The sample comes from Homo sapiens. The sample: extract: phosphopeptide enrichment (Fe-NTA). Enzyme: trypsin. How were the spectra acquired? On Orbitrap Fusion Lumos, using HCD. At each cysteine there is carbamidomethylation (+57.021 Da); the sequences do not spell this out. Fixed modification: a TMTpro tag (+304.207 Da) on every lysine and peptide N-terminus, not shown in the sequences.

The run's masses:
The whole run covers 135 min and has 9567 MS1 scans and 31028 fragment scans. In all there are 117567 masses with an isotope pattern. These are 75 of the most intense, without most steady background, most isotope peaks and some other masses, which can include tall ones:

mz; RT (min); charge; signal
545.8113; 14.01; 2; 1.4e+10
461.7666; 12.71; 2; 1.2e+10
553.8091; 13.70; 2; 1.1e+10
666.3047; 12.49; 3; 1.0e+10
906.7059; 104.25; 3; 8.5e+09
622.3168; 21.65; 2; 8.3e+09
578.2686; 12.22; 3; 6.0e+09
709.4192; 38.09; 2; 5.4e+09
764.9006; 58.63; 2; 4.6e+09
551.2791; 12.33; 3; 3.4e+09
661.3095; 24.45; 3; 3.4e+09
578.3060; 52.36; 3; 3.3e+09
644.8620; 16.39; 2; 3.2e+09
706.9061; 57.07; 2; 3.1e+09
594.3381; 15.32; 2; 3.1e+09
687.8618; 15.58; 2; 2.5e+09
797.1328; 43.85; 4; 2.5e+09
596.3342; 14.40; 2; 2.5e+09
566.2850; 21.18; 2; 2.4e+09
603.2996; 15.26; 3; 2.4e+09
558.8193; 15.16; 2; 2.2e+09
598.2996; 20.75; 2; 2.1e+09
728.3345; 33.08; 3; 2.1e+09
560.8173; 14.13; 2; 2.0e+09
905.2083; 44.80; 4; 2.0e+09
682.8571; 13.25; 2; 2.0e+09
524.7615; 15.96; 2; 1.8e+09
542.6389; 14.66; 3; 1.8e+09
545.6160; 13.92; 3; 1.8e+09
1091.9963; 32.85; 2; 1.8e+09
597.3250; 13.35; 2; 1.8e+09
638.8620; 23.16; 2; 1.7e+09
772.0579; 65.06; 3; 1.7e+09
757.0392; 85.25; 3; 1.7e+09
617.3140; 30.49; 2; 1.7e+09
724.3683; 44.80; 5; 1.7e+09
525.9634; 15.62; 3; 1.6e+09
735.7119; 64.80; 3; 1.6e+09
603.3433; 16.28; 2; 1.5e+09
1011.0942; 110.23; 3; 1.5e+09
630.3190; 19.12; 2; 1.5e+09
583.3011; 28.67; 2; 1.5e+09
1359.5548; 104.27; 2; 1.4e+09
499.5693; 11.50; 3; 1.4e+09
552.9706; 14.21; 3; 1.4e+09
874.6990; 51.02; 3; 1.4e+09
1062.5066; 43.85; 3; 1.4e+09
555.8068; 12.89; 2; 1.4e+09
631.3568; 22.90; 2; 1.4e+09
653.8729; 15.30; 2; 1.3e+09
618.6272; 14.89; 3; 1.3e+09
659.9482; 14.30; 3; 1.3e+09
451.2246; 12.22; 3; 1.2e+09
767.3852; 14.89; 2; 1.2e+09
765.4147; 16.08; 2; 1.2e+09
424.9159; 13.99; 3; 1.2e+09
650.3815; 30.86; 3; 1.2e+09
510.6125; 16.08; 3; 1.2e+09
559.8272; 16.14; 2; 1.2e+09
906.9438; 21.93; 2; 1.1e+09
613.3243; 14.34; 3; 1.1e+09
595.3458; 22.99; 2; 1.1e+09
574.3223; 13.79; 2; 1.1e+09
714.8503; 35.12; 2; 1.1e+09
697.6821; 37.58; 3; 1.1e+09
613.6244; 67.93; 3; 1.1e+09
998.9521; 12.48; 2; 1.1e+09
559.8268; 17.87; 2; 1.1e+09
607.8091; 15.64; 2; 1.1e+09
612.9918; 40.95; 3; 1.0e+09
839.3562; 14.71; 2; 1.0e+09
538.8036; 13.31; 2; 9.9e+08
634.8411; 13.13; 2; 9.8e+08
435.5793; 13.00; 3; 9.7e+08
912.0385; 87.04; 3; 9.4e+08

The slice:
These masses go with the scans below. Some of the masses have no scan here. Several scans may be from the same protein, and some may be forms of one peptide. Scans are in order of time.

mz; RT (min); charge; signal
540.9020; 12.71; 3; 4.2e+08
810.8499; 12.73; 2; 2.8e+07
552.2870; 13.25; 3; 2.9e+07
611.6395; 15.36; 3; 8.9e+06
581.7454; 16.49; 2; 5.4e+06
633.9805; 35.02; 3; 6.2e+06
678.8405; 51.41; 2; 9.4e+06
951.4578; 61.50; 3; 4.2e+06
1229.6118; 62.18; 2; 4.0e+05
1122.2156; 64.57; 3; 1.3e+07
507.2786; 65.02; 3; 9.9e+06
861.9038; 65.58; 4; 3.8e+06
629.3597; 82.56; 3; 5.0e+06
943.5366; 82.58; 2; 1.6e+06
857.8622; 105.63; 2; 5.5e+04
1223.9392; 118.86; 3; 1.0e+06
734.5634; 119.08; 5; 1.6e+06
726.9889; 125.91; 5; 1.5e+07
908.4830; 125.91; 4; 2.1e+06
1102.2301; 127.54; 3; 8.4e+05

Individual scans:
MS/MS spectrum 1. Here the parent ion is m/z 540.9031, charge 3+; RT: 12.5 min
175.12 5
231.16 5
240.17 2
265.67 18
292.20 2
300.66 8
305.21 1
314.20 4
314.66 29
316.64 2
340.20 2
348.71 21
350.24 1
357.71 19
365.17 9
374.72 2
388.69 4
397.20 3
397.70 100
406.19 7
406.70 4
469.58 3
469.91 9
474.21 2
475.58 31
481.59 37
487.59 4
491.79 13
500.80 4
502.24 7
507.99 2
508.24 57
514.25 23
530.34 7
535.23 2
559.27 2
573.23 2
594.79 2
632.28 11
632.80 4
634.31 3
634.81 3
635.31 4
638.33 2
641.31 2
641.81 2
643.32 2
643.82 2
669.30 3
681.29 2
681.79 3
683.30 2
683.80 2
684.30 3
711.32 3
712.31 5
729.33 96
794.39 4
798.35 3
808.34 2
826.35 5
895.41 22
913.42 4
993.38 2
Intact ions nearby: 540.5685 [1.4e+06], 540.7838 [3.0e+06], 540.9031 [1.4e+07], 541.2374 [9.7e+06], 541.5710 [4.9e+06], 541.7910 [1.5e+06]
Top candidate: RS[Phospho]PS[Phospho]PPEACR - 0.99
Peak identities: 397.70: b4-H3PO4²⁺, 729.33: y6, 508.24: precursor-H3PO4³⁺, 314.66: b2²⁺, 895.41: y8-H3PO4, 265.67: b2-H3PO4²⁺, 632.28: y5, 365.17: y6²⁺, 406.19: y3, 530.34: b2-H3PO4, 175.12: y1, 231.16: b1²⁺, 712.31: y6-NH3, 314.20: b3-H3PO4²⁺, 794.39: b4-H3PO4, 711.32: y6-H2O, 798.35: y7-H3PO4, 535.23: y4, 559.27: b7-H3PO4²⁺, 594.79: b8-H3PO4²⁺, 316.64: y5²⁺, 993.38: y8, 305.21: cleaved tag

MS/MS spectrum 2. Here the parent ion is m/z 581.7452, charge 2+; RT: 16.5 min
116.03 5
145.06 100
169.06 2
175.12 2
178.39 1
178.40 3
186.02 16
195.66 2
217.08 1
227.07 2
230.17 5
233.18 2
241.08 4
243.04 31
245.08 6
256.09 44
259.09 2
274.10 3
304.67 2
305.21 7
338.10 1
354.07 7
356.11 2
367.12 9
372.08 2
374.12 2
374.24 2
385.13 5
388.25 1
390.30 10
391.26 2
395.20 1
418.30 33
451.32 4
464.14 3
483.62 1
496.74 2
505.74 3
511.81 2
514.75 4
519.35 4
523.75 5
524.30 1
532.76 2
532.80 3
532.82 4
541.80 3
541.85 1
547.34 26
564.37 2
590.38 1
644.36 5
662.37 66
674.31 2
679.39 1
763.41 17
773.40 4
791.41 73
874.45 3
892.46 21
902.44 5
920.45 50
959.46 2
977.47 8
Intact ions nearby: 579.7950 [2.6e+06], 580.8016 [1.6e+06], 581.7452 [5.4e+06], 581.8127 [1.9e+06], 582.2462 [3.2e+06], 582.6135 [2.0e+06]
Top candidate: LEDEEGS[Phospho] - 0.85 / IEDEEGS[Phospho] - 0.10
Peak identities, taking the likeliest candidate: 145.06: y2-H3PO4, 791.41: b4, 662.37: b3, 920.45: b5, 418.30: b1, 243.04: y2, 547.34: b2, 892.46: a5, 763.41: a4, 186.02: y1, 390.30: a1, 977.47: b6, 305.21: cleaved tag, 354.07: y3-H2O, 245.08: int. ED, 902.44: b5-H2O, 644.36: b3-H2O, 241.08: int. EE-H2O, 519.35: a2, 773.40: b4-H2O, 274.10: y3-H3PO4, 372.08: y3, 356.11: int. EDE-H2O, 532.76: precursor-H3PO4²⁺, 259.09: int. EE, 227.07: int. ED-H2O, 959.46: b6-H2O, 374.12: int. EDE, 217.08: int. ED-CO

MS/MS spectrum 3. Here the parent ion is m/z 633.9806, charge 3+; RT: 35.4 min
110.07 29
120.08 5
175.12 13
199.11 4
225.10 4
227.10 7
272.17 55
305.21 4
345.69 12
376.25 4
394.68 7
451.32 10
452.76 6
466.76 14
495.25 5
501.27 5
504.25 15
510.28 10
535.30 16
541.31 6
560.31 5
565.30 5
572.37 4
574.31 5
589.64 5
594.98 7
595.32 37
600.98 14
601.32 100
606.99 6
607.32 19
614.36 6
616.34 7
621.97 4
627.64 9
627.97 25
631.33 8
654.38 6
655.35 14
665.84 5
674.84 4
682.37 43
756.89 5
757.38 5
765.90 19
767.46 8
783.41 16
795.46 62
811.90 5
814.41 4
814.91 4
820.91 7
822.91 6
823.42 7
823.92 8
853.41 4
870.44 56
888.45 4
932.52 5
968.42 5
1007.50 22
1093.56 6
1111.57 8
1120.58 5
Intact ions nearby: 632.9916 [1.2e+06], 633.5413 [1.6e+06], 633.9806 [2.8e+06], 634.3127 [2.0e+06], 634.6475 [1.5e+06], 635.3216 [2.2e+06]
Top candidate: TEFLHSQNSLS[Phospho]PR - 0.95
Peak identities: 601.32: precursor-H3PO4³⁺, 795.46: b4, 870.44: y8-H3PO4, 272.17: y2, 682.37: b3, 110.07: imm(H), 627.97: precursor-H2O³⁺, 1007.50: y9-H3PO4, 765.90: b11-H3PO4²⁺, 535.30: b2, 783.41: y7-H3PO4, 504.25: y9-H3PO4²⁺, 655.35: y6-H3PO4, 466.76: b5²⁺, 175.12: y1, 510.28: b6²⁺, 767.46: a4, 631.33: b8²⁺, 541.31: y5-H3PO4, 654.38: a3, 565.30: b7-H2O²⁺, 574.31: b7²⁺, 665.84: b9-H2O²⁺, 968.42: y8, 932.52: b5, 120.08: imm(F), 501.27: b6-H2O²⁺, 1120.58: y10-H3PO4, 674.84: b9²⁺, 225.10: int. HS, 305.21: cleaved tag

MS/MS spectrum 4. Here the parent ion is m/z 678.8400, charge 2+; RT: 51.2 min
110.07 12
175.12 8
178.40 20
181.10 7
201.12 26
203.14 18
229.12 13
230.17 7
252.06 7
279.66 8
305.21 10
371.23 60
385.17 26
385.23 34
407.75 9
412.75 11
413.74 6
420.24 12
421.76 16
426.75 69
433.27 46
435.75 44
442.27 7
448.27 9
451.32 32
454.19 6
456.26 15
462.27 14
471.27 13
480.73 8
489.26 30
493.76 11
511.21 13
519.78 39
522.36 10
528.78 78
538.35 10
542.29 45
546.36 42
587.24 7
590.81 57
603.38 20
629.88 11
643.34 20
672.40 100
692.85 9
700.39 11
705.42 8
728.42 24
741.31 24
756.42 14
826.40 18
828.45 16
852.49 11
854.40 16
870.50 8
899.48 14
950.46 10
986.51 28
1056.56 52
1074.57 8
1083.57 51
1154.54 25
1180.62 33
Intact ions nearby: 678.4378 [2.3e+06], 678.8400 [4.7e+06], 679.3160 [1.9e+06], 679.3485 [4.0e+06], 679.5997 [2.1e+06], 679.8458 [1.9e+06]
Top candidate: QLGS[Phospho]PTADLA - 0.99
Peak identities: 672.40: b4-H3PO4, 1056.56: b8-H3PO4, 433.27: b1, 546.36: b2, 385.17: int. PTAD, 1154.54: b8, 603.38: b3, 203.14: y2, 950.46: b6-H2O, 305.21: cleaved tag, 870.50: b6-H3PO4

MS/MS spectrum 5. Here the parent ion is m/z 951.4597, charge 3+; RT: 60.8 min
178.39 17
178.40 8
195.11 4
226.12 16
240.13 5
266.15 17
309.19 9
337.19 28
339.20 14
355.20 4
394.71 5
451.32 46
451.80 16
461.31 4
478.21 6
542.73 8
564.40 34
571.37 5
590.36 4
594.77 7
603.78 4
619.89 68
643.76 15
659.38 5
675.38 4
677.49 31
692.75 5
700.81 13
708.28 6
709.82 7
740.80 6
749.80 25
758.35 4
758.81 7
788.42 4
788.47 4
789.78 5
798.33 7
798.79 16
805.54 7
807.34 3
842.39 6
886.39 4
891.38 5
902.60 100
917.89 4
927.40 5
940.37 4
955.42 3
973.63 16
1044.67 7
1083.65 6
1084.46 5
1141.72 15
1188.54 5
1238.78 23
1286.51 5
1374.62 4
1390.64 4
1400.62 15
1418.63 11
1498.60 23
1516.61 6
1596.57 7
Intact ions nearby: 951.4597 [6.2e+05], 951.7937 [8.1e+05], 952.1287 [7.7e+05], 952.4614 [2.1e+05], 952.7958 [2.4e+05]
Top candidate: RES[Phospho]ES[Phospho]ESDETPPAAPQLIK - 0.99
Peak identities: 902.60: y5, 619.89: y9²⁺, 451.32: y1, 564.40: y2, 677.49: y3, 337.19: int. PPAA, 1238.78: y9, 266.15: int. PPA, 451.80: y5²⁺, 798.79: b10-H2O²⁺, 226.12: int. PQ, 973.63: y6, 1141.72: y8, 643.76: b8-H3PO4²⁺, 339.20: int. PQL, 542.73: b6-H3PO4²⁺, 758.81: b10-H3PO4²⁺, 1044.67: y7, 805.54: y4, 1596.57: b10-H2O, 708.28: b9-H3PO4²⁺, 478.21: b5-H3PO4²⁺, 1516.61: b10-H3PO4, 891.38: b13-H3PO4²⁺, 659.38: b3-H3PO4, 1084.46: b6-H3PO4, 394.71: b4-H3PO4²⁺, 240.13: int. PAA, 692.75: b8²⁺, 1286.51: b8-H3PO4, 571.37: y8²⁺, 195.11: int. PP, 886.39: b4, 461.31: b1, 788.42: b4-H3PO4, 590.36: b2, 940.37: b13²⁺, 955.42: b5-H3PO4, 807.34: b11-H3PO4²⁺

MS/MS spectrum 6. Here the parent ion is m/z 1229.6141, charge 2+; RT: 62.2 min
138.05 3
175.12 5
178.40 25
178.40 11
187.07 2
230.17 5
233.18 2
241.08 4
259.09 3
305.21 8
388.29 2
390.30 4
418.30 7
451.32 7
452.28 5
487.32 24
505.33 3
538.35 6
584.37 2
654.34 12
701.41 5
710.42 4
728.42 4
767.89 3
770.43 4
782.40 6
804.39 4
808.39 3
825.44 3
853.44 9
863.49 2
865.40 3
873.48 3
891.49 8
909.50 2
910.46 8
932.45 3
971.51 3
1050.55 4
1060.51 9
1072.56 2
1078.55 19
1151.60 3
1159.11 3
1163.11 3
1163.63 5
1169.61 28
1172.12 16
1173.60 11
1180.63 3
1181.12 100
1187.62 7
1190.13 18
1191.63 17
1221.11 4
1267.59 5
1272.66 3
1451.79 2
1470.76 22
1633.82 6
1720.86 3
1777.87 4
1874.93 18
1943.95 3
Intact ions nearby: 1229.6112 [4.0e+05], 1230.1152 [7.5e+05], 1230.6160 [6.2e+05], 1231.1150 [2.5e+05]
Top candidate: FSDQAGPAIPTSNS[Phospho]YSK - 0.90 / FSDQAGPAIPTS[Phospho]NSYSK - 0.10
Peak identities, taking the likeliest candidate: 1169.61: y8-H3PO4, 1078.55: b8, 1191.63: b9, 654.34: b3, 853.44: b5, 305.21: cleaved tag, 910.46: b6, 451.32: y1, 538.35: y2, 782.40: b4, 1163.63: a9, 452.28: b1, 701.41: y3, 1267.59: y8, 770.43: y4-H3PO4, 1050.55: a8, 1180.63: precursor-H3PO4²⁺, 825.44: a5, 971.51: y6-H3PO4, 1072.56: y7-H3PO4

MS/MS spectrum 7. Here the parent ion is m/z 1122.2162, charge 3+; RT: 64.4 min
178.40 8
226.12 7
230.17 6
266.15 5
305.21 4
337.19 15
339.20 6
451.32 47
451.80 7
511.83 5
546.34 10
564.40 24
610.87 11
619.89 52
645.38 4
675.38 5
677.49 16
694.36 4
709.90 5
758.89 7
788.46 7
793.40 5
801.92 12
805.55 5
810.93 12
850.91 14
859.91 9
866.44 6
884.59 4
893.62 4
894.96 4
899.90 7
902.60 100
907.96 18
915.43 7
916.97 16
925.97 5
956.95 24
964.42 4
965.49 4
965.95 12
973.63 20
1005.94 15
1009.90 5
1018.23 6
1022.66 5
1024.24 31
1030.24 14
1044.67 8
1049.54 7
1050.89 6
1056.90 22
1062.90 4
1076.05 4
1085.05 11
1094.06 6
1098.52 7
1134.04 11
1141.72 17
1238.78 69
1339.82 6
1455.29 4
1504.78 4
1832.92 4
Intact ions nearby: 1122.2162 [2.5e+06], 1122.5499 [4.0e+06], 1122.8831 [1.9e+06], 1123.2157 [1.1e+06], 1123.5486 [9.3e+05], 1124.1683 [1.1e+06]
Relative to scan 5, the neutral mass is about 512.27 Da heavier. Shared peaks include that scan's y4, y5, y5²⁺, y6, y7, y8, y9 and y9²⁺.
Top candidate: KRES[Phospho]ES[Phospho]ES[Phospho]DETPPAAPQLIK - 0.98
Peak identities: 902.60: y5, 1238.78: y9, 619.89: y9²⁺, 451.32: y1, 564.40: y2, 973.63: y6, 1141.72: y8, 677.49: y3, 337.19: int. PPAA, 610.87: b5-H3PO4²⁺, 546.34: b4-H3PO4²⁺, 1044.67: y7, 758.89: b7-H3PO4²⁺, 451.80: y5²⁺, 226.12: int. PQ, 899.90: b9-H3PO4²⁺, 339.20: int. PQL, 1339.82: y10, 1022.66: b3, 266.15: int. PPA, 805.55: y4, 511.83: b3²⁺, 964.42: b10-H3PO4²⁺, 694.36: b6-H3PO4²⁺, 305.21: cleaved tag, 893.62: b2

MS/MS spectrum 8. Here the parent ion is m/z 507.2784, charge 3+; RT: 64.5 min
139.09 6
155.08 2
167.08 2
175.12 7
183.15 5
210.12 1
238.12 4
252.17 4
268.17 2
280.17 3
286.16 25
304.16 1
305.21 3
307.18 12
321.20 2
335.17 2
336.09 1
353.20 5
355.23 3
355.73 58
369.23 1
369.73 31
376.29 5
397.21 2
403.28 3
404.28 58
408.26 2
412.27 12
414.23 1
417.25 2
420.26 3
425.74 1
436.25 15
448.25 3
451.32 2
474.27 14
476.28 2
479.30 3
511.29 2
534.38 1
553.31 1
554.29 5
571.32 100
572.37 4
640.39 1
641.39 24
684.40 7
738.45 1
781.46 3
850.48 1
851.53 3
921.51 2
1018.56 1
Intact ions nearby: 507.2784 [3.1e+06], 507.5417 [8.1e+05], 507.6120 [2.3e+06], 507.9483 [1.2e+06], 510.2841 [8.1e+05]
Top candidate: VPAS[Phospho]PLPGLER - 0.99
Peak identities: 571.32: y5, 404.28: b1, 286.16: y5²⁺, 641.39: b4-H3PO4, 474.27: y4, 684.40: y6, 175.12: y1, 376.29: a1, 554.29: y5-NH3, 572.37: b3, 781.46: y7, 851.53: b6-H3PO4, 305.21: cleaved tag, 921.51: y9-H3PO4, 397.21: int. PGLE, 417.25: y3, 155.08: int. PG, 268.17: int. LPG, 336.09: int. PAS[Phospho], 738.45: b5-H3PO4, 425.74: y8-H3PO4²⁺, 1018.56: y10-H3PO4, 553.31: y5-H2O, 304.16: y2, 850.48: y8-H3PO4

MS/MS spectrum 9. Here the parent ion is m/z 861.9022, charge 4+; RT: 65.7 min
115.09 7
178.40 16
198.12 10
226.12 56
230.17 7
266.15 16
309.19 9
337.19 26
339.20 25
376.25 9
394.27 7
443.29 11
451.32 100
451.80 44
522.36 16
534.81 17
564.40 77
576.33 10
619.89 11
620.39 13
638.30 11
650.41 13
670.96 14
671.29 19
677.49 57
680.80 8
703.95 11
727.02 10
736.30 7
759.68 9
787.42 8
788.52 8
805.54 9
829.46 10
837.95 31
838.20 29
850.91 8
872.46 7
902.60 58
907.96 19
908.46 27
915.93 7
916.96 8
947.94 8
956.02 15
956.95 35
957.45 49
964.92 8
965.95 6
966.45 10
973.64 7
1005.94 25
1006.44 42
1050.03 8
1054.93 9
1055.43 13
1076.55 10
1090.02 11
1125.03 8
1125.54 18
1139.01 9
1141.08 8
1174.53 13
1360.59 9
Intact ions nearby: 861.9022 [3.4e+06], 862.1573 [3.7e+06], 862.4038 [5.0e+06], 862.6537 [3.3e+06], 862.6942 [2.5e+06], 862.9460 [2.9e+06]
Compared with scan 7, this peptide measures about 79.95 Da heavier. Shared peaks include scan 7's y1, y2, y3, y4, y5, y5²⁺, y6 and y9²⁺.
Top candidate: KRES[Phospho]ES[Phospho]ES[Phospho]DET[Phospho]PPAAPQLIK - 0.70
Peak identities: 451.32: y1, 564.40: y2, 902.60: y5, 677.49: y3, 451.80: y5²⁺, 337.19: int. PPAA, 339.20: int. PQL, 266.15: int. PPA, 620.39: y9²⁺ 13C, 1055.43: b11-H3PO4²⁺ 13C, 619.89: y9²⁺, 443.29: y5-NH3²⁺, 805.54: y4, 1054.93: b11-H3PO4²⁺, 788.52: y4-NH3, 915.93: y13²⁺, 973.64: y6

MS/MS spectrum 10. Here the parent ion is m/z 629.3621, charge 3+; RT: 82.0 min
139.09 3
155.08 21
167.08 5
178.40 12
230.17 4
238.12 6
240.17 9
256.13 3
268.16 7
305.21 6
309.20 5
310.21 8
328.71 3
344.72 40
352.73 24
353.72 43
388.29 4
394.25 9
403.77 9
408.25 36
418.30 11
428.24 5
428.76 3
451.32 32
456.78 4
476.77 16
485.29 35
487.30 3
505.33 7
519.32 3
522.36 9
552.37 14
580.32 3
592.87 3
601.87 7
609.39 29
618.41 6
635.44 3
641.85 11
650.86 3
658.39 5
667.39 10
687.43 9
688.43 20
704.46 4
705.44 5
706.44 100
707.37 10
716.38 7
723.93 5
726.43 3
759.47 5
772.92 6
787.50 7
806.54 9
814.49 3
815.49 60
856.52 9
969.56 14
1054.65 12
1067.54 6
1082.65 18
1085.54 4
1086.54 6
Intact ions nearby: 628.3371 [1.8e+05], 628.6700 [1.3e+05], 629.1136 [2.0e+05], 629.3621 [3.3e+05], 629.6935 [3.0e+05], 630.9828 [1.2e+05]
Top candidate: LSLS[Phospho]QPGLPGTK - 0.99
Peak identities: 706.44: y4, 815.49: b5-H3PO4, 353.72: y4²⁺, 344.72: y4-H2O²⁺, 451.32: y1, 609.39: y3, 155.08: int. PG, 688.43: y4-H2O, 1082.65: b8-H3PO4, 552.37: y2, 969.56: b7-H3PO4, 418.30: b1, 687.43: b4-H3PO4, 268.16: int. PGL, 505.33: b2, 305.21: cleaved tag, 618.41: b3, 238.12: int. PGT-H2O, 1067.54: b7, 256.13: int. PGT, 487.30: y7²⁺

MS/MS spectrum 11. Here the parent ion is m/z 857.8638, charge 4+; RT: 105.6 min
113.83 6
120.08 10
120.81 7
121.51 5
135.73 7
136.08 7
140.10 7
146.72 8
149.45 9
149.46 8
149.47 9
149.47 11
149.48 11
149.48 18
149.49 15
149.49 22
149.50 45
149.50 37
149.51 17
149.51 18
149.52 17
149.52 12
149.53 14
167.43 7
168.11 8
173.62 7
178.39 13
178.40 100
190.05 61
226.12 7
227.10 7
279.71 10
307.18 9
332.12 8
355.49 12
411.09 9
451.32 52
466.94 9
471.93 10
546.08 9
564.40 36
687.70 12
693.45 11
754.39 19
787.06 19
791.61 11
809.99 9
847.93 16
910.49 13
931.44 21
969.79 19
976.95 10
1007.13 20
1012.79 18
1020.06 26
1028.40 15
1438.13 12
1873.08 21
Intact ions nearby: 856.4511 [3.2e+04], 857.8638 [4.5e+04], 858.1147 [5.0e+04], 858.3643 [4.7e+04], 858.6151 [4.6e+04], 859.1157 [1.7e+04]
Top candidate: not identified

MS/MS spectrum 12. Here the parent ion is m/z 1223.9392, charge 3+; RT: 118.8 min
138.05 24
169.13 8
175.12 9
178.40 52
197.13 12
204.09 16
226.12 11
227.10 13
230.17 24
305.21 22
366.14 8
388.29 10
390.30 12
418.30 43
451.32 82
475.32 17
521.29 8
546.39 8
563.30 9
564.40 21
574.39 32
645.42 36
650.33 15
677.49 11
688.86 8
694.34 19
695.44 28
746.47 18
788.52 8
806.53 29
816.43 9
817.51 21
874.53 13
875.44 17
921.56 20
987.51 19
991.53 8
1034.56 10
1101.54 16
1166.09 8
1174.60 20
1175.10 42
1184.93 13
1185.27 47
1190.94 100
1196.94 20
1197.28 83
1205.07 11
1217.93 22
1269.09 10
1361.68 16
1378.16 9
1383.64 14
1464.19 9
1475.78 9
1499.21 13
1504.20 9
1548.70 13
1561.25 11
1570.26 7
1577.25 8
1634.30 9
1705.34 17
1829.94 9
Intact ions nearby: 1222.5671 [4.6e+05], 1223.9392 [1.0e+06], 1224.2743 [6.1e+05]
Top candidate: LGVATAGCVNEVTEMECGRS[Phospho]EIDELIK as its M+1 isotope - 0.80 / LGVATAGCVNEVT[Phospho]EMECGRSEIDELIK as its M+1 isotope - 0.15
Peak identities, taking the likeliest candidate: 1190.94: precursor-H3PO4³⁺, 451.32: y1, 418.30: b1, 645.42: b4, 574.39: b3, 806.53: y4, 1217.93: precursor-NH3³⁺, 305.21: cleaved tag, 817.51: b6, 564.40: y2, 921.56: y5, 746.47: b5, 475.32: b2, 874.53: b7, 1499.21: y24-H3PO4²⁺, 390.30: a1, 677.49: y3, 1034.56: b8, 1269.09: b21-H3PO4²⁺, 1475.78: b12, 1504.20: b25-H3PO4²⁺, 546.39: a3, 1577.25: y26-H3PO4²⁺, 788.52: y4-H2O

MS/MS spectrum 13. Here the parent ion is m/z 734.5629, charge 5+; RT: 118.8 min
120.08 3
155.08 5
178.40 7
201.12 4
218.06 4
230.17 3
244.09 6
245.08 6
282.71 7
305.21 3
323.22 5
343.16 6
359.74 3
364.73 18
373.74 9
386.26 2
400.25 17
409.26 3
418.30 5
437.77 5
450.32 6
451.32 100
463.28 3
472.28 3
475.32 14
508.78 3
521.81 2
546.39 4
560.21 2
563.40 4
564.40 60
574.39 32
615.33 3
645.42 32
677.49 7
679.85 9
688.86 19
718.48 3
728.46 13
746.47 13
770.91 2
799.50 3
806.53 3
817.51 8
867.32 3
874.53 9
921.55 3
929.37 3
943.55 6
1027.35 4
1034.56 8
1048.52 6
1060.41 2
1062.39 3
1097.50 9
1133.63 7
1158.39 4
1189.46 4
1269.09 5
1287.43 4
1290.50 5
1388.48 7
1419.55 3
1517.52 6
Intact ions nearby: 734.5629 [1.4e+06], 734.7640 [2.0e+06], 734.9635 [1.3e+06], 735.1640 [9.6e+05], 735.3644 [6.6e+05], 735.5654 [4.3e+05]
Top candidate: LGVATAGCVNEVTEMECGRS[Phospho]EIDELIK - 0.70 / LGVATAGCVNEVT[Phospho]EMECGRSEIDELIK - 0.30
Peak identities, taking the likeliest candidate: 451.32: y1, 564.40: y2, 574.39: b3, 645.42: b4, 475.32: b2, 746.47: b5, 728.46: b5-H2O, 1097.50: y15²⁺, 874.53: b7, 1034.56: b8, 817.51: b6, 1133.63: b9, 282.71: y2²⁺, 677.49: y3, 244.09: int. NE, 343.16: int. VNE, 1048.52: y15-H3PO4²⁺, 245.08: int. DE, 418.30: b1, 1269.09: b21-H3PO4²⁺, 546.39: a3, 201.12: int. VT, 218.06: int. GC, 921.55: y5, 806.53: y4, 718.48: a5, 799.50: b6-H2O, 305.21: cleaved tag

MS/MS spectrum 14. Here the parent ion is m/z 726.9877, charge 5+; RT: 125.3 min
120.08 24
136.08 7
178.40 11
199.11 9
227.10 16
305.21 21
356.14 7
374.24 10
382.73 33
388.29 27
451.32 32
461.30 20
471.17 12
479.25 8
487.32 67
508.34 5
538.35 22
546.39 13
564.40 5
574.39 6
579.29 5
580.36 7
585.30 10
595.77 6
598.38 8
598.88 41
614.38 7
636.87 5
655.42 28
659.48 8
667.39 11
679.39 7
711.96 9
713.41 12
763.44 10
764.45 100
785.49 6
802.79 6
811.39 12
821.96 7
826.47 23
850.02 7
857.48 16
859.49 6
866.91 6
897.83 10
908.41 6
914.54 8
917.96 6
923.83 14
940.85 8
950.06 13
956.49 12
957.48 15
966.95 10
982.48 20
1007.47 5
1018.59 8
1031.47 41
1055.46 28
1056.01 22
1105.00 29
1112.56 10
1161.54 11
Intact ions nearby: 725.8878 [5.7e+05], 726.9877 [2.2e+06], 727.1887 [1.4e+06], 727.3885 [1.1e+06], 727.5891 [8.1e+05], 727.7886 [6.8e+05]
Top candidate: S[Phospho]LPEEDVAEIQHAEEFLIKPESK - 0.99
Peak identities: 764.45: y4, 487.32: b2-H3PO4, 598.88: y5²⁺, 1031.47: b15²⁺, 382.73: y4²⁺, 451.32: y1, 1105.00: b16²⁺, 655.42: y6²⁺, 1055.46: b6, 120.08: imm(F), 826.47: y16³⁺, 1056.01: b16-H3PO4²⁺, 538.35: y2, 305.21: cleaved tag, 982.48: b15-H3PO4²⁺, 227.10: int. PE, 957.48: b6-H3PO4, 546.39: int. IK, 950.06: y11²⁺, 713.41: b4-H3PO4, 811.39: b4, 471.17: int. PEED, 956.49: b19³⁺, 1161.54: b17²⁺, 667.39: y3, 966.95: b14²⁺, 585.30: b2, 897.83: y18³⁺, 1112.56: b17-H3PO4²⁺, 711.96: y7²⁺, 199.11: int. PE-CO, 1018.59: y12²⁺, 914.54: y10²⁺, 940.85: y19³⁺, 659.48: int. LIK, 850.02: y9²⁺, 356.14: int. PEE, 679.39: y12³⁺, 859.49: y17³⁺, 785.49: y8²⁺, 917.96: b14-H3PO4²⁺, 802.79: y15³⁺, 866.91: b12²⁺

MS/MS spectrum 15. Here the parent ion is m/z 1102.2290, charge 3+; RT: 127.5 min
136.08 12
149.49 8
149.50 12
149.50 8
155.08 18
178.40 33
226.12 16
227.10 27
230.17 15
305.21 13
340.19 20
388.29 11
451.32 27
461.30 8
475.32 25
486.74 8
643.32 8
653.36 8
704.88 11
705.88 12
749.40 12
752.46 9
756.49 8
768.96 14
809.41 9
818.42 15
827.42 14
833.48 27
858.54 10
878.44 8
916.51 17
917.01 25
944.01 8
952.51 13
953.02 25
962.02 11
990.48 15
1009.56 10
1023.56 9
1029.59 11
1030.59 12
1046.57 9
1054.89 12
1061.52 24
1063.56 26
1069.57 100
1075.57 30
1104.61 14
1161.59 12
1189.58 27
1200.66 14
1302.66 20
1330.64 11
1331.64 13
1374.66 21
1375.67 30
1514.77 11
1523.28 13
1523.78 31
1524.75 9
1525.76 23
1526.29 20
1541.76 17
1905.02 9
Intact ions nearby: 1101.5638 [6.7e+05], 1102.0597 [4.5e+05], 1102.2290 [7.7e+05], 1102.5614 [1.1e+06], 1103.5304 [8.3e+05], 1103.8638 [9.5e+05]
Top candidate: SEIDELIKEPS[Phospho]VDDYMGMIK - 0.90
Peak identities: 1069.57: precursor-H3PO4³⁺, 833.48: b9²⁺, 451.32: y1, 917.01: b11-H3PO4²⁺ 13C, 916.51: b11-H3PO4²⁺, 1541.76: y11-H3PO4, 1104.61: b7, 768.96: b8²⁺, 305.21: cleaved tag, 749.40: b4, 1161.59: y7, 136.08: imm(Y), 1023.56: b13-H3PO4²⁺, 752.46: y4, 1046.57: y6, 878.44: b5

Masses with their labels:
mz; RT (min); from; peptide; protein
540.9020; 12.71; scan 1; RS[Phospho]PS[Phospho]PPEACR; IRF8
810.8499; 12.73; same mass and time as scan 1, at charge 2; RS[Phospho]PS[Phospho]PPEACR; IRF8
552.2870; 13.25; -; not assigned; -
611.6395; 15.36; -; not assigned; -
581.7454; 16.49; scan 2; LEDEEGS[Phospho]; PCNA (or a close relative)
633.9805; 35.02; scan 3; TEFLHSQNSLS[Phospho]PR; SIPA1
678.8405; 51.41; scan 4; QLGS[Phospho]PTADLA; SIPA1
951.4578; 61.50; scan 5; RES[Phospho]ES[Phospho]ESDETPPAAPQLIK; DKC1
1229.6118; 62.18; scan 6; FSDQAGPAIPTSNS[Phospho]YSK (site uncertain); MARK2
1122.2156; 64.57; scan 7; KRES[Phospho]ES[Phospho]ES[Phospho]DETPPAAPQLIK; DKC1
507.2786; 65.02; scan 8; VPAS[Phospho]PLPGLER; MARK2 (or a close relative)
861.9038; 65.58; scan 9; KRES[Phospho]ES[Phospho]ES[Phospho]DET[Phospho]PPAAPQLIK (uncertain); DKC1, if the peptide is right
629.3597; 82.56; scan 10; LSLS[Phospho]QPGLPGTK; IRF8
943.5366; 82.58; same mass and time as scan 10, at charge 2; LSLS[Phospho]QPGLPGTK; IRF8
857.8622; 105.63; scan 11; not assigned; -
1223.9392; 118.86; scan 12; LGVATAGCVNEVTEMECGRS[Phospho]EIDELIK as its M+1 isotope (site uncertain); IRF8
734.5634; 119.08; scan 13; LGVATAGCVNEVTEMECGRS[Phospho]EIDELIK (site uncertain); IRF8
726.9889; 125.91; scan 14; S[Phospho]LPEEDVAEIQHAEEFLIKPESK; DKC1
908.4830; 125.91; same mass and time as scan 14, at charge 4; S[Phospho]LPEEDVAEIQHAEEFLIKPESK; DKC1
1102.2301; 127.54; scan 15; SEIDELIKEPS[Phospho]VDDYMGMIK; IRF8

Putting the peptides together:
- Scans 1, 10, 12, 13 and 15: 4 peptides of Interferon regulatory factor 8 (IRF8, Q02556). These scans cover residues 122-170 and 229-240 of its 426 residues.
- Scans 3 and 4: 2 peptides of Signal-induced proliferation-associated protein 1 (SIPA1, Q96FS4). These scans cover residues 829-841 and 1033-1042 of its 1042 residues.
- Scans 5, 7 and 14: 3 peptides of H/ACA ribonucleoprotein complex subunit DKC1 (DKC1, O60832). These scans cover residues 21-43 and 448-467 of its 514 residues. Scan 9 may belong here too.
- Scans 6 and 8: 2 peptides of Isoform 13 of Serine/threonine-protein kinase MARK2 (MARK2, Q7KZI7-13). These scans cover residues 375-391 and 419-429 of its 691 residues. 1 of the peptides could also come from a close relative.